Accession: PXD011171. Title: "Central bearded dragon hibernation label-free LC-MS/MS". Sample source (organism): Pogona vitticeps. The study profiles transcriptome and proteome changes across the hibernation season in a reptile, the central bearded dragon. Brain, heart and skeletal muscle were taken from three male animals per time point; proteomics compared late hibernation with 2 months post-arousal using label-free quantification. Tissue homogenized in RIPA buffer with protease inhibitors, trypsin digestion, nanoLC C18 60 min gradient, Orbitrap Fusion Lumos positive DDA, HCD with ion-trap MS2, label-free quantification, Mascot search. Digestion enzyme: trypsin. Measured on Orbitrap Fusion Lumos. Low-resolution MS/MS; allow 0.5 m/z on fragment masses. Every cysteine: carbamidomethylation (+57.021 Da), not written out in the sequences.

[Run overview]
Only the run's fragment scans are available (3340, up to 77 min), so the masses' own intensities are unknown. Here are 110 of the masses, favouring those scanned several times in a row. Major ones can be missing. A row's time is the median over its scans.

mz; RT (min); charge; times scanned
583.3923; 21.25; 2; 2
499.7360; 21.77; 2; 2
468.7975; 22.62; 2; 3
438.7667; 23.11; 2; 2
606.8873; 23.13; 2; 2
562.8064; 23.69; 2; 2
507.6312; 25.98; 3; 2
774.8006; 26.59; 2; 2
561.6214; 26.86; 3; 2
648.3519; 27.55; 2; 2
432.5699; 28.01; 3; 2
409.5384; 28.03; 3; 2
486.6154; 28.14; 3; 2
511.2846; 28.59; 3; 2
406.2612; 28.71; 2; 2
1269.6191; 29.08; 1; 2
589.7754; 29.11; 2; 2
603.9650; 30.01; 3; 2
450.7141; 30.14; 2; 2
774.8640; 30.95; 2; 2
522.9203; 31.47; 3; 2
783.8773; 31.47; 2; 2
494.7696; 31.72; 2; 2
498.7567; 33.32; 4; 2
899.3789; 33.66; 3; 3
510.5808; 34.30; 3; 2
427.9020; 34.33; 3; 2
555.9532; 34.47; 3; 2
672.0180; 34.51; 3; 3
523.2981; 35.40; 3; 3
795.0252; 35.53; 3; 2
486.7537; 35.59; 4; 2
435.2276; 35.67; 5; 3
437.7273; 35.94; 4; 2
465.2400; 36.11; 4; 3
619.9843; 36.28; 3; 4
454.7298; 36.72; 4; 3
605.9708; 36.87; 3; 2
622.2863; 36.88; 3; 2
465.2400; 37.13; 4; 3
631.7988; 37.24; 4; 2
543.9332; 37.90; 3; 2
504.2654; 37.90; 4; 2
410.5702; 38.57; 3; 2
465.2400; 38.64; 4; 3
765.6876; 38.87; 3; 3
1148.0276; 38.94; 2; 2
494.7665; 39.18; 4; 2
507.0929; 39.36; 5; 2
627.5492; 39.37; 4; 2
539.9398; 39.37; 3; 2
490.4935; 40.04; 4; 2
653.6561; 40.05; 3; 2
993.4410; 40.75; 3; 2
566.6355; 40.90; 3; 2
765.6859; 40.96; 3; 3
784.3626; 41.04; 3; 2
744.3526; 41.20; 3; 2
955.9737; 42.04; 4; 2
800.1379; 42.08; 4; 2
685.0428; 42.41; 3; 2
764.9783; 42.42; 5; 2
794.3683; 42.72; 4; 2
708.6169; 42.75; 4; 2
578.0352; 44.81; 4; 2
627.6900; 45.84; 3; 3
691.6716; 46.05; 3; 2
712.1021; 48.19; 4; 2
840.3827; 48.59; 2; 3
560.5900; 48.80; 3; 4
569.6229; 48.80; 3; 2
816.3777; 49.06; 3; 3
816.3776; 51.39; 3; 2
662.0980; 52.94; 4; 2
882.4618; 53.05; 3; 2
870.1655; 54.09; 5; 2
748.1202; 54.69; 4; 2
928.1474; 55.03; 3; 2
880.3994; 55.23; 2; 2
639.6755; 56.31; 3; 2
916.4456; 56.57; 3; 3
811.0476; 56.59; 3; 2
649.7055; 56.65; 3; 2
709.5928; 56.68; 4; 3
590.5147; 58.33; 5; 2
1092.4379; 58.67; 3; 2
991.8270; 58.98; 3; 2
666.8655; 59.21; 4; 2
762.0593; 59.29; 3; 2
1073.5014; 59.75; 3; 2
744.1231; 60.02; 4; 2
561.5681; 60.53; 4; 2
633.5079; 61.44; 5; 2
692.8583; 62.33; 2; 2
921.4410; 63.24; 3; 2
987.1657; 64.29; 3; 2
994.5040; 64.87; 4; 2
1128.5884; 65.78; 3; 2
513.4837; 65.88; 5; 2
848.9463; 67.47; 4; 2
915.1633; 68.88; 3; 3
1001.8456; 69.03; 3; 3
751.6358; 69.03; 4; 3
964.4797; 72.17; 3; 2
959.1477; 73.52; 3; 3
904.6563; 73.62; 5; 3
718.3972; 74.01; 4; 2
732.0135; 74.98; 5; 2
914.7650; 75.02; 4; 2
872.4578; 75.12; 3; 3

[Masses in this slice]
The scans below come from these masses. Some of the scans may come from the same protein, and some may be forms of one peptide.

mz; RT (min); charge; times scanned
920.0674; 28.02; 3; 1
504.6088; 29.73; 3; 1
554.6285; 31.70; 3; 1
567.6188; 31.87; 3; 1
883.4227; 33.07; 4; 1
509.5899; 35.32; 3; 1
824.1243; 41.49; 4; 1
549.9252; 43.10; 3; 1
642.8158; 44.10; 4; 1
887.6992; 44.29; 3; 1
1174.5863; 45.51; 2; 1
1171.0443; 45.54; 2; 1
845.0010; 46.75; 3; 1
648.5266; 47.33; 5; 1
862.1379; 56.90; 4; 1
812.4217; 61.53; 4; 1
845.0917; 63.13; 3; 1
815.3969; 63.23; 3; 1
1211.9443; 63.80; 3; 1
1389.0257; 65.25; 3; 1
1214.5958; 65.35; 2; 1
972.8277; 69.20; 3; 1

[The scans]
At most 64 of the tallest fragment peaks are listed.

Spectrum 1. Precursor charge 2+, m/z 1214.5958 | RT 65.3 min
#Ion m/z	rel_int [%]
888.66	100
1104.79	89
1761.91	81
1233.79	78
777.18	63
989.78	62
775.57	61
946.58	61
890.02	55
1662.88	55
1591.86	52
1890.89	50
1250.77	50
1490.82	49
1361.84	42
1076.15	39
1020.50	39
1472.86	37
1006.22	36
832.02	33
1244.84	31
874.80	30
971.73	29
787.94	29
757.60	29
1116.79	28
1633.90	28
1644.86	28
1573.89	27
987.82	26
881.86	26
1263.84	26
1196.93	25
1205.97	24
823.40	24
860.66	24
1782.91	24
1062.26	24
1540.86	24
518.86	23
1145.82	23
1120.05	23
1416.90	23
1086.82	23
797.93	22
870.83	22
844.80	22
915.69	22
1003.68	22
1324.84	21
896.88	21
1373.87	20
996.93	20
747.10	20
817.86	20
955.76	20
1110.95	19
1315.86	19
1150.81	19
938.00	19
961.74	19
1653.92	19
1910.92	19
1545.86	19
Annotation:
ion	m/z
b7-18	757.60
b7	775.57
b15^2	832.02
a8	860.66
b16^2	881.86
b8	888.66
a9	961.74
b9-18	971.73
b9	989.78
b19^2	1076.15
b10-18	1086.82
b10	1104.79
p-18^2	1205.97
b11	1233.79
y12	1324.84
b12	1361.84
b13-18	1472.86
b13	1490.82
y14	1540.86
b14-18	1573.89
b14	1591.86
b15-18	1644.86
y15	1653.92
b15	1662.88
b16	1761.91
y16	1782.91
b17	1890.89
y17	1910.92
Rank 1: MDVTAKELTDEKETAVEFLSTA (confidence 99%)

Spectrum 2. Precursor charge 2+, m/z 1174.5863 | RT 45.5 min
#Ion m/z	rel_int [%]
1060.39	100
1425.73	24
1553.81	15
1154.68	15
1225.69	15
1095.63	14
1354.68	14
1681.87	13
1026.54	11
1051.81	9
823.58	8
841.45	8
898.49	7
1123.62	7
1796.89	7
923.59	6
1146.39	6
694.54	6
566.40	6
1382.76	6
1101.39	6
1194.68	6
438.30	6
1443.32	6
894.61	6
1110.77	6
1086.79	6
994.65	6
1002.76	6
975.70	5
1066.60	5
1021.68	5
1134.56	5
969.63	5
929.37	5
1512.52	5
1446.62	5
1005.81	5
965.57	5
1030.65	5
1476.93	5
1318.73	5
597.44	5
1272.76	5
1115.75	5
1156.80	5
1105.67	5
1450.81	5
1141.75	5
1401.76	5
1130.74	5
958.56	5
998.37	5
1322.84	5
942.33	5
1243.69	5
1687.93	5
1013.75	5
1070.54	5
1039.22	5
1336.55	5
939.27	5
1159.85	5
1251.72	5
Annotation:
ion	m/z
y4	597.44
y16^2	841.45
y7	898.49
b10	923.59
y8	969.63
b11	994.65
y9	1026.54
y21^2	1060.39
y22^2 or a12	1095.63
b12-18	1105.67
b12	1123.62
y11	1154.68
b13	1194.68
y12	1225.69
b14	1251.72
b15	1322.84
y13	1354.68
y14	1425.73
b17	1450.81
y15	1553.81
y16	1681.87
y17	1796.89
Rank 1: SAAPPGADKKAEAGAGAATEFQFR (confidence 99%)

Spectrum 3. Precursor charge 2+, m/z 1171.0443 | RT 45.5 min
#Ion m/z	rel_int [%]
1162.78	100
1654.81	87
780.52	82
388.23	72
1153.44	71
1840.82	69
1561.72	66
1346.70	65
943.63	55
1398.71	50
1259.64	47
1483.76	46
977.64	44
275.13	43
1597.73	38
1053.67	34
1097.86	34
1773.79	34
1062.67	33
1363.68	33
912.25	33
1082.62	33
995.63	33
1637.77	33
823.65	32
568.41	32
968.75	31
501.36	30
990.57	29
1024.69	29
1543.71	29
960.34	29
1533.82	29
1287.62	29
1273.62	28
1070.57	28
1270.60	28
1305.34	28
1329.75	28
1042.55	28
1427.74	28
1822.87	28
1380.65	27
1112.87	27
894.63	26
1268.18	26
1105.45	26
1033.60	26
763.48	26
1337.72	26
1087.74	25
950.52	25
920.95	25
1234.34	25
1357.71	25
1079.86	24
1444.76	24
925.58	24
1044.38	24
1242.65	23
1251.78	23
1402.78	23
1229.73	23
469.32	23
Annotation:
ion	m/z
b2	275.13
b3	388.23
y4	469.32
b4	501.36
y5	568.41
y7-17	763.48
y7	780.52
y16^2	920.95
y8-18	925.58
y8	943.63
y17^2	977.64
b8	995.63
b18^2	1062.67
b9	1082.62
y11-17 or a11	1242.65
y11	1259.64
b11	1270.60
y12-17	1329.75
y12	1346.70
b12-18	1380.65
b12	1398.71
y13	1483.76
b13-18	1543.71
b13	1561.72
y14	1597.73
y15	1654.81
b15	1773.79
y16-18	1822.87
y16	1840.82
Rank 1: NCIIWGNHSSTQYPDVNHAK (confidence 99%)

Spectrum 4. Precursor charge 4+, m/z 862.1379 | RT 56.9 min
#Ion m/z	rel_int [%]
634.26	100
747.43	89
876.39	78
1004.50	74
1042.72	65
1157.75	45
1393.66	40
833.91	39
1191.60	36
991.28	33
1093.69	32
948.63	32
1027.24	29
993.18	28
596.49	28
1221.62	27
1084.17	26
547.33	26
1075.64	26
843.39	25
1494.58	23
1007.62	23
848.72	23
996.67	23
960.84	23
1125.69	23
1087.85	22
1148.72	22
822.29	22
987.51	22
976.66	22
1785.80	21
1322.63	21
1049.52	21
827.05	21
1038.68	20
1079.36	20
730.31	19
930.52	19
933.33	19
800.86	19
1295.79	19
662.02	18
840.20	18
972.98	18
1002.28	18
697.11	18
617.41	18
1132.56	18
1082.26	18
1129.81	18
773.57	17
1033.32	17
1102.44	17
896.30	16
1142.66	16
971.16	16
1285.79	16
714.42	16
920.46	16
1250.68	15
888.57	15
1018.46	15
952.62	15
Annotation:
ion	m/z
y4	547.33
b10^2	596.49
y5	634.26
b11^2	662.02
y6	747.43
b22^3	833.91
y7	876.39
b16-18^2	948.63
y17^2	976.66
y9-17	987.51
b17^2	993.18
y26^3	1002.28
y9	1004.50
y18^2	1027.24
b18^2	1042.72
b19-18^2	1084.17
y28^3	1087.85
y10	1132.56
b20-18^2	1148.72
b20^2	1157.75
b10	1191.60
b21^2	1221.62
b23^2	1285.79
b11	1322.63
b12	1393.66
b15	1785.80
Rank 1: LAEQAERYDDMATCMKAVTEQGAELSNEER (confidence 99%)

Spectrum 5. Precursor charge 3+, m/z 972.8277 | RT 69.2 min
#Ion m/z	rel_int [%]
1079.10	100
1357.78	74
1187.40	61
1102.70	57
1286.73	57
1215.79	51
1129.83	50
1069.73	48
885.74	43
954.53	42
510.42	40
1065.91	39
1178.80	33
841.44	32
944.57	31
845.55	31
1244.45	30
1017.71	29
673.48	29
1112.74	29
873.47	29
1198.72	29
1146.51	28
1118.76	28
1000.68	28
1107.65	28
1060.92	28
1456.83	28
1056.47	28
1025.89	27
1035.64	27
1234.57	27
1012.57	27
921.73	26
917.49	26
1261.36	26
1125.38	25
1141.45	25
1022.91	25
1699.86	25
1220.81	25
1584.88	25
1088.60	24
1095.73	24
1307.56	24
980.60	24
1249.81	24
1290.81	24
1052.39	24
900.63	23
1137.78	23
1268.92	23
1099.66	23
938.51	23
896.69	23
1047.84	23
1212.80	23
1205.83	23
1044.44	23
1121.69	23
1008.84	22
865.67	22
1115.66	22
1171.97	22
Annotation:
ion	m/z
y7	845.55
y16^2	885.74
y17^2	921.73
b9	944.57
y20^2	1079.10
y9	1102.70
y21^2 or b22^2	1129.83
b11	1146.51
y22^2	1187.40
y10-17	1198.72
y10	1215.79
y11	1286.73
y12	1357.78
y13	1456.83
y14	1584.88
y15	1699.86
Rank 1: STIELDTPSMAADQVAALEQSVNEKIR (confidence 99%)

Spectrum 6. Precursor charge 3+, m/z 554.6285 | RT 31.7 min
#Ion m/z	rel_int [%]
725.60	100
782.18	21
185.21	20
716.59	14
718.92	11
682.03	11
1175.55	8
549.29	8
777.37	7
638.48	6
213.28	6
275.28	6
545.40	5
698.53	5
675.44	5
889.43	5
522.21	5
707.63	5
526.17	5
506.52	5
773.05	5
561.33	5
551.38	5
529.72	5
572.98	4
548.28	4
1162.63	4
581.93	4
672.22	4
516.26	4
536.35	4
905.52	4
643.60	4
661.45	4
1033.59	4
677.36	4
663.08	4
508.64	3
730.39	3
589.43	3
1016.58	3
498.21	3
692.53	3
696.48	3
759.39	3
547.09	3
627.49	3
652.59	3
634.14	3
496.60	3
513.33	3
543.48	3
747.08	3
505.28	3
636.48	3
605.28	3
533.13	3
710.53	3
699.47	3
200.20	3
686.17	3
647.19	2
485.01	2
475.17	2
Annotation:
ion	m/z
a2	185.21
b2	213.28
y2	275.28
b10^2	551.38
y5	561.33
y10^2	581.93
y11^2	638.48
y12^2	682.03
y13-18^2	716.59
y13^2	725.60
y7	777.37
y14^2	782.18
y8	905.52
y9	1033.59
y10	1162.63
Rank 1: VISSIEQKTDGNDKK (confidence 99%)

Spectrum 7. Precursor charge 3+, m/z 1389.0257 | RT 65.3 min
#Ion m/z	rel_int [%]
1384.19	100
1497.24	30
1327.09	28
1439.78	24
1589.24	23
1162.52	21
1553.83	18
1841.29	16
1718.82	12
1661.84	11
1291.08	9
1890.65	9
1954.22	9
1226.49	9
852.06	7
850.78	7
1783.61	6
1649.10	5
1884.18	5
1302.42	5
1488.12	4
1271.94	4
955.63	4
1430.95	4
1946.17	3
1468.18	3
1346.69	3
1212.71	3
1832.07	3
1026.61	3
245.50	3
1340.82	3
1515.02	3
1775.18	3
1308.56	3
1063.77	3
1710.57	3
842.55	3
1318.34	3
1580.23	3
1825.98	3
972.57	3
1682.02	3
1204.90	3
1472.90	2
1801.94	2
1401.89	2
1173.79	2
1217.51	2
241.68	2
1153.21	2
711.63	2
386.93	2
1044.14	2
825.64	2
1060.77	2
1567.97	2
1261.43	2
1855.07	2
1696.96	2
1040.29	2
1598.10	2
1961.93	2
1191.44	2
Annotation:
ion	m/z
b7	842.55
y19^2	955.63
b8-17	972.57
y21^2	1063.77
b10	1173.79
y13	1212.71
y24^2	1226.49
y25^2	1291.08
y14-17	1308.56
b12	1401.89
y29^2	1497.24
b13	1515.02
y31^2	1589.24
y17	1682.02
y33-18^2	1710.57
b16-18	1825.98
y35-18^2	1832.07
y35^2	1841.29
y36^2	1890.65
y37-18^2	1946.17
Rank 1: QKEVNENFAIDLIAEEPVSEVETRVISCDGGGGALGHPK (confidence 90%)

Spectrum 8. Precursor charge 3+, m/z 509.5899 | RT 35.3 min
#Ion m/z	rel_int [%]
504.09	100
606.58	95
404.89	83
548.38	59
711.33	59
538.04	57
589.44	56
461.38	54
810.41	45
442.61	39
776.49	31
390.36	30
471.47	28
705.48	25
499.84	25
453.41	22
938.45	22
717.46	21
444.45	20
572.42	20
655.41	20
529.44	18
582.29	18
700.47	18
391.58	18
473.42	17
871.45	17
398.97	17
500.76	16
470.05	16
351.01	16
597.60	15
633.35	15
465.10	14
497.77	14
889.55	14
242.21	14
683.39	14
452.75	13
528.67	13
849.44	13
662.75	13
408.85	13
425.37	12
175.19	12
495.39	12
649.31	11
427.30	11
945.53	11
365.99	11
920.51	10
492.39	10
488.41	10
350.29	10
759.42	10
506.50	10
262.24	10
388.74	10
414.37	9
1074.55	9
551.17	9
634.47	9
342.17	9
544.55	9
Annotation:
ion	m/z
y1	175.19
y2	262.24
y3	390.36
y10^3	404.89
y7^2	408.85
y11^3	442.61
b4	453.41
y4	461.38
b8^2	470.05
y8^2	473.42
y9^2	538.04
b5	582.29
y5	589.44
y10^2	606.58
b11^2	633.35
y6-17	700.47
b6	711.33
y6	717.46
b7	810.41
b8-18	920.51
b8	938.45
y8	945.53
y9	1074.55
Rank 1: DSLHEEVQQAKSR (confidence 99%)

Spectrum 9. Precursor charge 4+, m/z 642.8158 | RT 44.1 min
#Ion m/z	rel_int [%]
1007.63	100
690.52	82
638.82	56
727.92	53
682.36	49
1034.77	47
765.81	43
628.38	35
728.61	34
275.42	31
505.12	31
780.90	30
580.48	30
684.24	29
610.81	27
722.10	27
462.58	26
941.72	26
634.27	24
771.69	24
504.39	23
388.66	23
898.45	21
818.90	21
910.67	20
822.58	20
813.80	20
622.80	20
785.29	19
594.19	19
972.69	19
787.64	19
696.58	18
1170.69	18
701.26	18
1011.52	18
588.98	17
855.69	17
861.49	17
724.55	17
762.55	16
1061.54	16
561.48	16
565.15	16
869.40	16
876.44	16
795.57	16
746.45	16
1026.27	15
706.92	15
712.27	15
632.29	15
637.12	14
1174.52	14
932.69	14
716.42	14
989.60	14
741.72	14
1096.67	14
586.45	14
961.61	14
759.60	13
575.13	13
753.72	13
Against scan 3, this peptide measures about 227.16 Da heavier. The peaks in common include that scan's b2. Moved by the same mass, divided by the ion's charge: that scan's y4 to 696.58 (y6 here), y5 to 795.57 (y7 here), y7 to 1007.63 (y9 here), y8 to 1170.69 (y10 here), y16^2 to 1034.77 (y18^2 here).
Annotation:
ion	m/z
b2	275.42
y17^3	628.38
y6	696.58
y19^3	727.92
y20^3	765.81
y14^2	787.64
y7	795.57
y8	910.67
y17^2	941.72
y9	1007.63
y18^2	1034.77
y10	1170.69
Rank 1: NCIIWGNHSSTQYPDVNHAKVK (confidence 99%)

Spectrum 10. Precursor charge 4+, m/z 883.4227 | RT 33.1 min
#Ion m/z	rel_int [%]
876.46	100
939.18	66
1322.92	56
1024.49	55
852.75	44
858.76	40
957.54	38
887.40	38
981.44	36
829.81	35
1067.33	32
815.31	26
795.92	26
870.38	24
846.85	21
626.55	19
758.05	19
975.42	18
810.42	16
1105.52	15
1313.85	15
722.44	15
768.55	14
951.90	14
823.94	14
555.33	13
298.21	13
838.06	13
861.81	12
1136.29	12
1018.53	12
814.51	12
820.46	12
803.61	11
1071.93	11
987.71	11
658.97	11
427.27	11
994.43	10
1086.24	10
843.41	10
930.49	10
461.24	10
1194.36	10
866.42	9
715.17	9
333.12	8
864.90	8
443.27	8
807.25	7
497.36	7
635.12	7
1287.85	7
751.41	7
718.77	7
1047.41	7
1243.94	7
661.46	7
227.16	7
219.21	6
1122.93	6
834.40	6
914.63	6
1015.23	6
Annotation:
ion	m/z
y2	219.21
y4	333.12
y5-18	443.27
y5	461.24
b4	497.36
b17^3	626.55
b18^3	658.97
y7	661.46
b6	722.44
b21^3	758.05
b22^3	795.92
b14^2	803.61
b23^3	829.81
b24^3	858.76
y9-17	870.38
y9	887.40
b26^3	914.63
b17^2	939.18
b27^3	957.54
b28^3	981.44
b18^2	987.71
b29^3	1024.49
b30^3	1067.33
b20^2	1071.93
b31^3	1086.24
b21^2	1136.29
b23^2	1243.94
b25-18^2	1313.85
b25^2	1322.92
Rank 1: RPENPKPQDGKETKAAEPPAENTSAPEAEQGGAE (confidence 99%)

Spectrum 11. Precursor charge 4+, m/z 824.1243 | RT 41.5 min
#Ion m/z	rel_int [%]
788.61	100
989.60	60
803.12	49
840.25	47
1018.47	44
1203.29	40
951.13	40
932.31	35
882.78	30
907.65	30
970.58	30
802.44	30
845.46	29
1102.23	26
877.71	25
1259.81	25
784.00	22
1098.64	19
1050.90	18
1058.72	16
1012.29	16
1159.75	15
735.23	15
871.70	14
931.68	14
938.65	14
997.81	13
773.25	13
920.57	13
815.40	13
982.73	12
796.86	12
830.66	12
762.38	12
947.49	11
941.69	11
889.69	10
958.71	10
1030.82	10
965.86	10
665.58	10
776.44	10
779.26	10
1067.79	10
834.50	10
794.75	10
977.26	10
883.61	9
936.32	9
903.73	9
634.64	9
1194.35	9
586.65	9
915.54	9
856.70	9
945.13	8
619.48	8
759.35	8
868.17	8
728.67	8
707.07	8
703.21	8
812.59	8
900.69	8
Annotation:
ion	m/z
y7	619.48
b8	776.44
y16^2	830.66
y25^3	840.25
y9	845.46
y26^3	882.78
y18^2	907.65
y19^2	951.13
y30^3	1018.47
y21^2	1058.72
y22^2	1102.23
y23^2	1159.75
y24^2	1203.29
y25^2	1259.81
Rank 1: SGPSGDFQLSDSSQSGPSGERCPKPEGSGVSGR (confidence 99%)

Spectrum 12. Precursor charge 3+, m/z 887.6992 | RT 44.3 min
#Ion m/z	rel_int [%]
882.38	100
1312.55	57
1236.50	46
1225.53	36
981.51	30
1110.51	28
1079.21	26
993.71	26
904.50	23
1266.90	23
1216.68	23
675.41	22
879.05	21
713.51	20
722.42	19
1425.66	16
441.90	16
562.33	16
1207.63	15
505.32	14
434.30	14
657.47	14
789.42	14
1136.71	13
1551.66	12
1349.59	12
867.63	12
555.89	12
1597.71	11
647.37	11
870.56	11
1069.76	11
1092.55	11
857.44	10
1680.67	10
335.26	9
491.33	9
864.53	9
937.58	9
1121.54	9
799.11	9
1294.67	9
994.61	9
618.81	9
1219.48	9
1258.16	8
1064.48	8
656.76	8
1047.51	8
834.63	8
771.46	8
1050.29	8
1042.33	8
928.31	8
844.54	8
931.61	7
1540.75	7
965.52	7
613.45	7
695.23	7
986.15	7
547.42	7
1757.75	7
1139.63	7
Annotation:
ion	m/z
y2	335.26
y3	434.30
y6^2	441.90
y7^2	491.33
b4	505.32
y8^2	555.89
y4 or b5	562.33
y9^2	613.45
b11^2	618.81
a6	647.37
b6	675.41
y11^2	713.51
y5	722.42
b7	789.42
y14-18^2	870.56
y6	882.38
b8	904.50
y7	981.51
b9-17	1047.51
y17^2 or b18^2	1050.29
b9	1064.48
y18^2	1079.21
y8-18	1092.55
y8	1110.51
b10	1121.54
y19^2	1136.71
y20-18^2 or y9-18	1207.63
y20^2	1216.68
b11-17	1219.48
y9	1225.53
b11	1236.50
y21-18^2	1258.16
y21^2	1266.90
y10-18	1294.67
y10	1312.55
b12	1349.59
y11	1425.66
y12	1540.75
b14	1551.66
y13	1597.71
b15	1680.67
y14	1757.75
Rank 1: KTCDGINDCGDLSDEVCCKVCR (confidence 99%)

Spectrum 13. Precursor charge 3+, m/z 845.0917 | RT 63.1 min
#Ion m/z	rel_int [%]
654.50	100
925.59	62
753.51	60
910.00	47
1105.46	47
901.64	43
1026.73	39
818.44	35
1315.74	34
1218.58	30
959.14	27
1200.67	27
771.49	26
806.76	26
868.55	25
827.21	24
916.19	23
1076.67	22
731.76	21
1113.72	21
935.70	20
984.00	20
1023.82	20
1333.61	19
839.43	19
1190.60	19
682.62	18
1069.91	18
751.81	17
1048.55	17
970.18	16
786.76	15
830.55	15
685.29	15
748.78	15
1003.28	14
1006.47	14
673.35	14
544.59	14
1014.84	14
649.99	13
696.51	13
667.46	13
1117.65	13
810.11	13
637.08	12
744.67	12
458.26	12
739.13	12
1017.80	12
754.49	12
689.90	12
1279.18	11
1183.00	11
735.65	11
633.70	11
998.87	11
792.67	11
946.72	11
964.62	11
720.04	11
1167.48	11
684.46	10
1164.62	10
Annotation:
ion	m/z
y4	458.26
y6	654.50
b12^2	667.46
b6	685.29
y7	753.51
p-18^3	839.43
y8	868.55
y9	925.59
y10	1026.73
b9	1048.55
b10	1105.46
y11	1113.72
a11	1190.60
y12	1200.67
b11	1218.58
y13	1315.74
b12	1333.61
Rank 1: TFGHELSEFGLDSSTGDVPVVAIR (confidence 99%)

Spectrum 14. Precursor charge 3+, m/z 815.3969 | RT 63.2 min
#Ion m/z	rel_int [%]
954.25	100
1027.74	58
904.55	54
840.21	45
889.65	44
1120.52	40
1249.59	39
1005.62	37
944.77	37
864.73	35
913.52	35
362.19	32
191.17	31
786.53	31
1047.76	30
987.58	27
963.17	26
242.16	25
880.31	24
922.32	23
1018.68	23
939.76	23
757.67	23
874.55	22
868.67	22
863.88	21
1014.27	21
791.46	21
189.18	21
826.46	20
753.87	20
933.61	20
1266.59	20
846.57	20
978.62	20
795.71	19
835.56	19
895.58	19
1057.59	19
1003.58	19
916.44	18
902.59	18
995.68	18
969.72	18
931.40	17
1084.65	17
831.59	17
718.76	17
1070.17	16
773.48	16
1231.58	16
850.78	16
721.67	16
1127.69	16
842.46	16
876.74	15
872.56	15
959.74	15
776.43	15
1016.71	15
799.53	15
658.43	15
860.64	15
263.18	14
Compared with scan 1, this peptide measures about 15.99 Da heavier. Moved by the same mass: that scan's b7 to 791.46, b8 to 904.55, b9 to 1005.62, b10 to 1120.52, b11 to 1249.59.
Annotation:
ion	m/z
y2	191.17
b2	263.18
b3	362.19
b13^2	753.87
b7-18	773.48
b7	791.46
b15^2	840.21
b16^2	889.65
b8	904.55
b17^2	954.25
b9-18	987.58
b9	1005.62
b18-18^2	1018.68
b18^2	1027.74
b10	1120.52
b20^2	1127.69
b11-18	1231.58
b11	1249.59
Rank 1: M[+15.9949]DVTAKELTDEKETAVEFLSTA (confidence 99%)

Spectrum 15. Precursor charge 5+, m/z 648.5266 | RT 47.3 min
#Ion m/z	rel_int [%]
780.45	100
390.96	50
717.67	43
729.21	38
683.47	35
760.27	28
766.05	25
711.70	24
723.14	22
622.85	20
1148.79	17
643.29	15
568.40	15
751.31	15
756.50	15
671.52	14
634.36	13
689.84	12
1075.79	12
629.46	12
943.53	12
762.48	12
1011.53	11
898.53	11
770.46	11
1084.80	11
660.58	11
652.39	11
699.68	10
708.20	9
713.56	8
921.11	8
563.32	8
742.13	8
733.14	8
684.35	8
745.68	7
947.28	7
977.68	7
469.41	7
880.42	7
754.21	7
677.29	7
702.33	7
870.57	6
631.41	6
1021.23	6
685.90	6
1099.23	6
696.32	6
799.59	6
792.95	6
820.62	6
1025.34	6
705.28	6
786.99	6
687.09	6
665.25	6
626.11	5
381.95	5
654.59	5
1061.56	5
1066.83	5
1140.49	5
Against scan 3, the neutral mass is about 897.52 Da heavier. The peaks in common include scan 3's y4, y5, y7, y8, y16^2 and y17^2.
Annotation:
ion	m/z
y7^2	390.96
y4	469.41
y5	568.40
y17^3	652.39
b7	671.52
y6	683.47
y6 13C	684.35
y18^3 or b19^3	689.84
y7-18	762.48
b8	770.46
y7	780.45
b14^2	792.95
y14^2	799.59
b9	898.53
y16^2	921.11
y8	943.53
b17^2	947.28
y17^2	977.68
b20-18^2	1075.79
b20^2	1084.80
b21^2	1148.79
Rank 1: VGVTAKDVKNCIIWGNHSSTQYPDVNHAK (confidence 99%)

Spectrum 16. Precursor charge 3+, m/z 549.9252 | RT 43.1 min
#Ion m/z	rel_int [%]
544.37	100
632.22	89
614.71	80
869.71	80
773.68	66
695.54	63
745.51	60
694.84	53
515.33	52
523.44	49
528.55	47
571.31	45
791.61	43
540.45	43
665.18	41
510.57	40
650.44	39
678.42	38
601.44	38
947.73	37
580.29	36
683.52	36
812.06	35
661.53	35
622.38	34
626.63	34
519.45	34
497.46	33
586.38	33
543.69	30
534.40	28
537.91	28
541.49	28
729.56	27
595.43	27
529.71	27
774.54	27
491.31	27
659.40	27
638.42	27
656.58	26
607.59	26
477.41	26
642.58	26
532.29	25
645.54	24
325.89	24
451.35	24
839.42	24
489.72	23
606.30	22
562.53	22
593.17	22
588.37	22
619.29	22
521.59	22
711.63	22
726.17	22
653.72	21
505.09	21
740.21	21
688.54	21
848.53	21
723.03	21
Annotation:
ion	m/z
y12^3	497.46
y8^2	505.09
y4-18	532.29
y9^2	586.38
y10^2	614.71
y5	678.42
y11^2	694.84
y12^2	745.51
y6	791.61
y7	848.53
Rank 1: TGTCGYCGLQFKQK (confidence 99%)

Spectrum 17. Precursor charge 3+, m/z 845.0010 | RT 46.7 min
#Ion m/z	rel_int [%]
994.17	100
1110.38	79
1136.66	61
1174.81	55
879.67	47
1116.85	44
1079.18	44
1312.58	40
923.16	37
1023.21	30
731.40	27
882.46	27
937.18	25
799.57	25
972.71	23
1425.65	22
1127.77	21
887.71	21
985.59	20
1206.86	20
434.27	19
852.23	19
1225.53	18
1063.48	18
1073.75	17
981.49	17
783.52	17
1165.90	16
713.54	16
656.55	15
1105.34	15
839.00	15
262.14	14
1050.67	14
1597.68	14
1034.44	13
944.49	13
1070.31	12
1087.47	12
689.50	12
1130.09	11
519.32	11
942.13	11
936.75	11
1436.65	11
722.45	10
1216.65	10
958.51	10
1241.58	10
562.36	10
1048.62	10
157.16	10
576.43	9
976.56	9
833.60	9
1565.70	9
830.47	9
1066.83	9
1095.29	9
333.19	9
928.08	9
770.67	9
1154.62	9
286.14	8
Relative to scan 12, this peptide measures about 128.09 Da lighter. The peaks in common include scan 12's y9, y10, y11, y11^2, y13, y18^2, y19^2 and y20^2.
Annotation:
ion	m/z
y1-18	157.16
b2	262.14
y3	434.27
y4	562.36
y11^2	713.54
y5	722.45
y13^2	799.57
p-18^3	839.00
y14^2	879.67
y6	882.46
y15-18^2	928.08
y15^2	937.18
y7	981.49
y16^2	994.17
y17^2 or b18^2	1050.67
y18^2	1079.18
y8	1110.38
y19^2	1136.66
y20^2	1216.65
y9	1225.53
y10	1312.58
y11	1425.65
y13	1597.68
Rank 1: TCDGINDCGDLSDEVCCKVCR (confidence 99%)

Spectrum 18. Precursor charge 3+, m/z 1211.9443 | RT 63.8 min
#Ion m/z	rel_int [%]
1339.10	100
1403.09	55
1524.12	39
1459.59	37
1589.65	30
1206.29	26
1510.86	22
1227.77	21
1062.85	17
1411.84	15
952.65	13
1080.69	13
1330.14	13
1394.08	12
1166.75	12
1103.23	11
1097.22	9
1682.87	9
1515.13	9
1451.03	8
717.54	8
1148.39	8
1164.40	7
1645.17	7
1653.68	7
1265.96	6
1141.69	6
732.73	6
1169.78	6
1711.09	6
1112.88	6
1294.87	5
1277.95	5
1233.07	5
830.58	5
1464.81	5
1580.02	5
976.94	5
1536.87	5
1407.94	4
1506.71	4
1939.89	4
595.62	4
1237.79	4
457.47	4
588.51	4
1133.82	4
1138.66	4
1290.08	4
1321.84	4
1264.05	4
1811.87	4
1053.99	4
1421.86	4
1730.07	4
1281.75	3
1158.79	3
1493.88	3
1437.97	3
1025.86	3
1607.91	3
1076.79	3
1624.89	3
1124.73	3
Annotation:
ion	m/z
b5	457.47
b6	588.51
b7	717.54
b8	830.58
y8	952.65
b17^2	976.94
b19^2	1062.85
y9	1080.69
b20-18^2	1103.23
y20^2	1169.78
p-18^3	1206.29
y10	1227.77
b23^2	1277.95
y23-18^2 or y23-17^2	1330.14
y23^2	1339.10
y24-18^2	1394.08
y24^2	1403.09
y12	1411.84
y25^2	1459.59
y13-17	1493.88
y13	1510.86
y26-18^2	1515.13
y26^2	1524.12
y27^2	1589.65
y14-18	1607.91
y28^2	1653.68
y15	1682.87
y29^2	1711.09
Rank 1: AAADQMEIKPLQRIEQEGDVALFQGYHSYAVR (confidence 99%)

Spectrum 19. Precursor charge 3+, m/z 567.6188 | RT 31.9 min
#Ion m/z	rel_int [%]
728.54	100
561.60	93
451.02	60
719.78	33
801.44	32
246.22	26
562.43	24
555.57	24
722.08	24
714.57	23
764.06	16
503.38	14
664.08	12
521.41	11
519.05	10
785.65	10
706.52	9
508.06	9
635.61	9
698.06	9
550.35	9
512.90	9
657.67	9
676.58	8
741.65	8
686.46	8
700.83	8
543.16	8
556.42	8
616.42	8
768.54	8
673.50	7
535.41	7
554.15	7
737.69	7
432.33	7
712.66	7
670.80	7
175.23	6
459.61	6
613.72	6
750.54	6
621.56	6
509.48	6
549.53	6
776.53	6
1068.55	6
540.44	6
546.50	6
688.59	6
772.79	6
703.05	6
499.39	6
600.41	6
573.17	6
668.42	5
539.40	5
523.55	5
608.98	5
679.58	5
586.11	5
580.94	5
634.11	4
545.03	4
Annotation:
ion	m/z
y1	175.23
y2	246.22
y4	432.33
b8^2	451.02
y5	503.38
b9^2	508.06
y10^2	523.55
p-18^3	561.60
y6	616.42
b12^2	635.61
b13^2	664.08
y12^2	679.58
b14-18^2 or b14-17^2	719.78
b14^2	728.54
y14-18^2	741.65
y14^2	750.54
b15^2	764.06
b7-17	768.54
b7 or y15-17^2	785.65
y8	801.44
Rank 1: NSAARREDNALAGEAR (confidence 99%)

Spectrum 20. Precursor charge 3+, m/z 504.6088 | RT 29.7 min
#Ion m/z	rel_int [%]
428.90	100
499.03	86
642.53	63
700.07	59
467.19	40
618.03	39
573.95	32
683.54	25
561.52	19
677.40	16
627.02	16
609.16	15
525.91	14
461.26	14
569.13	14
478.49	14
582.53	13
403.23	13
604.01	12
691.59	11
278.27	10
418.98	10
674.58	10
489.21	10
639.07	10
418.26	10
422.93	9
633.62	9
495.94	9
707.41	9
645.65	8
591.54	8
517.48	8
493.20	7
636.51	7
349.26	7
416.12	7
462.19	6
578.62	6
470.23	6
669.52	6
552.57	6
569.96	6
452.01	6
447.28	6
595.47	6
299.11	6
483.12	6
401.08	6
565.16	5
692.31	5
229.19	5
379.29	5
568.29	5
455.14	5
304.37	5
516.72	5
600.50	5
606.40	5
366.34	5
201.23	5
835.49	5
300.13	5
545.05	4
Annotation:
ion	m/z
b2	229.19
y2	278.27
y3	349.26
b3	366.34
y7^2	403.23
b7^2	418.26
y11^3	428.90
y12^3	467.19
p-18^3	499.03
b9^2	525.91
y10^2	573.95
b10^2	582.53
b11^2	618.03
b5	636.51
y11^2	642.53
b12-18^2	674.58
y6	677.40
b12^2	683.54
y12^2	700.07
b6	707.41
b7	835.49
Rank 1: LDHNRAKSQIAMK (confidence 99%)

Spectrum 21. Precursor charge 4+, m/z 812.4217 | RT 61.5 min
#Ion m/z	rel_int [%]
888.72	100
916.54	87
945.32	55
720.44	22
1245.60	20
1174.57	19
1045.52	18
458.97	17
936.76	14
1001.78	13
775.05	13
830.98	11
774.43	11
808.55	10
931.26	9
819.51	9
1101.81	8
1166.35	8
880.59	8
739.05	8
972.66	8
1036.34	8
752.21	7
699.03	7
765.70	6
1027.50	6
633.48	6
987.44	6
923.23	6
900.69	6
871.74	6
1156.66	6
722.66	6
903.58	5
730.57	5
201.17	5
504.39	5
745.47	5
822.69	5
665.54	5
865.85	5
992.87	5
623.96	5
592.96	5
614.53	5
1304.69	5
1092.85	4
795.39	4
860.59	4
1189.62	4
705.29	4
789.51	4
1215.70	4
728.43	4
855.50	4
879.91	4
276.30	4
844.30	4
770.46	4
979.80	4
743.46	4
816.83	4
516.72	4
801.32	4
Annotation:
ion	m/z
y2	276.30
y8^2	458.97
y4	504.39
y5	633.48
b11^2	665.54
y6	720.44
b12^2	739.05
b13^2	774.43
y7	819.51
b14^2	830.98
b7-18	855.50
b15^2	888.72
y8	916.54
b16^2	945.32
b8	972.66
b17^2	1001.78
y9	1045.52
b19^2	1101.81
y10-18	1156.66
b20^2	1166.35
y10	1174.57
b10	1215.70
y11	1245.60
Rank 1: FIARQKEVNENFAIDLIAEEPVSEVETR (confidence 99%)

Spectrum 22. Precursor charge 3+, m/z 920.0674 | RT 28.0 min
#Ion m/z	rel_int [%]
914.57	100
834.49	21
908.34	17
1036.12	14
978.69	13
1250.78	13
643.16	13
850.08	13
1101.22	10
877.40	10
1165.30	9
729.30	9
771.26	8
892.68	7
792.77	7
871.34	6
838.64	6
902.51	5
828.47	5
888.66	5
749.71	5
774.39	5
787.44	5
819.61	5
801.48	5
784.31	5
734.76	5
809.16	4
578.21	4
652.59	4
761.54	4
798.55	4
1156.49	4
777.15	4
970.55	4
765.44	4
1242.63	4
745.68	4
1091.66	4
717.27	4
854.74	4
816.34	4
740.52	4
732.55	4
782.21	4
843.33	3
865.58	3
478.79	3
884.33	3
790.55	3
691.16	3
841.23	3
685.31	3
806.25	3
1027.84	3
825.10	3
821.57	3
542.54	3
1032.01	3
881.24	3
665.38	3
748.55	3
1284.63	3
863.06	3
Annotation:
ion	m/z
y5 or y11^2	643.16
y22^3	834.49
y15^2	850.08
y23^3	877.40
y16^2	914.57
y17^2	978.69
y18^2	1036.12
y20^2	1165.30
y22^2	1250.78
Rank 1: EEGNEEDKENQGDEAQGQQPSQRR (confidence 99%)

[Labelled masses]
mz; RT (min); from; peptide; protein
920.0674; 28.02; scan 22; EEGNEEDKENQGDEAQGQQPSQRR; YBX1
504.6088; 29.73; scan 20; LDHNRAKSQIAMK; MDH1
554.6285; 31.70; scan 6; VISSIEQKTDGNDKK; YWHAQ
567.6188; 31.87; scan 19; NSAARREDNALAGEAR; NES
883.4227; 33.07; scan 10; RPENPKPQDGKETKAAEPPAENTSAPEAEQGGAE; YBX1
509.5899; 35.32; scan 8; DSLHEEVQQAKSR; NES
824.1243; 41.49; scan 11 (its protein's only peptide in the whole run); SGPSGDFQLSDSSQSGPSGERCPKPEGSGVSGR; MAVS (rests on one peptide)
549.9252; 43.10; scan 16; TGTCGYCGLQFKQK; NDUFS6
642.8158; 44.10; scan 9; NCIIWGNHSSTQYPDVNHAKVK; MDH1
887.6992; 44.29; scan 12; KTCDGINDCGDLSDEVCCKVCR; CFI
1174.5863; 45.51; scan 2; SAAPPGADKKAEAGAGAATEFQFR; RPS10
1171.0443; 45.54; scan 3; NCIIWGNHSSTQYPDVNHAK; MDH1
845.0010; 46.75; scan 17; TCDGINDCGDLSDEVCCKVCR; CFI
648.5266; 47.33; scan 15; VGVTAKDVKNCIIWGNHSSTQYPDVNHAK; MDH1
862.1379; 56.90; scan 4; LAEQAERYDDMATCMKAVTEQGAELSNEER; YWHAQ
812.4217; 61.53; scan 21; FIARQKEVNENFAIDLIAEEPVSEVETR; NDUFS6
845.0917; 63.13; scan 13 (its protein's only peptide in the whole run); TFGHELSEFGLDSSTGDVPVVAIR; PDIA3 (rests on one peptide)
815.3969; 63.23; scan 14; M[+15.9949]DVTAKELTDEKETAVEFLSTA; MDH1
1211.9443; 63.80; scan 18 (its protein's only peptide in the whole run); AAADQMEIKPLQRIEQEGDVALFQGYHSYAVR; JPH2 (rests on one peptide)
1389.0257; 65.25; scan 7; QKEVNENFAIDLIAEEPVSEVETRVISCDGGGGALGHPK; NDUFS6
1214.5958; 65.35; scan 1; MDVTAKELTDEKETAVEFLSTA; MDH1
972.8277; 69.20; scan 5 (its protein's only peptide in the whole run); STIELDTPSMAADQVAALEQSVNEKIR; AARSD1 (rests on one peptide)

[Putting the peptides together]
- Scans 1, 3, 9, 14, 15 and 20: 5 peptides of Malate dehydrogenase (MDH1, A0A6J0UFW8). These scans cover residues 158-201 and 313-334 of its 334 residues.
- Scans 4 and 6: 2 peptides of 14-3-3 protein theta (YWHAQ, A0ABM5GIT4). These scans cover residues 12-41 and 61-75 of its 245 residues.
- Scans 7, 16 and 21: 3 peptides of NADH dehydrogenase [ubiquinone] iron-sulfur protein 6, mitochondrial (NDUFS6, A0A6J0TWA4). These scans cover residues 64-106 and 117-130 of its 133 residues.
- Scans 8 and 19: 2 peptides of Nestin (NES, A0A6J0U1R6). These scans cover residues 87-99 and 893-908 of its 1971 residues.
- Scans 10 and 22: 2 peptides of Y-box-binding protein 1 (YBX1, A0ABM5EL48). These scans cover residues 296-319 and 330-363 of its 363 residues.
- Scans 12 and 17: 2 peptides of Complement factor I (CFI, A0ABM5GJT7). These scans cover residues 232-253 of its 596 residues.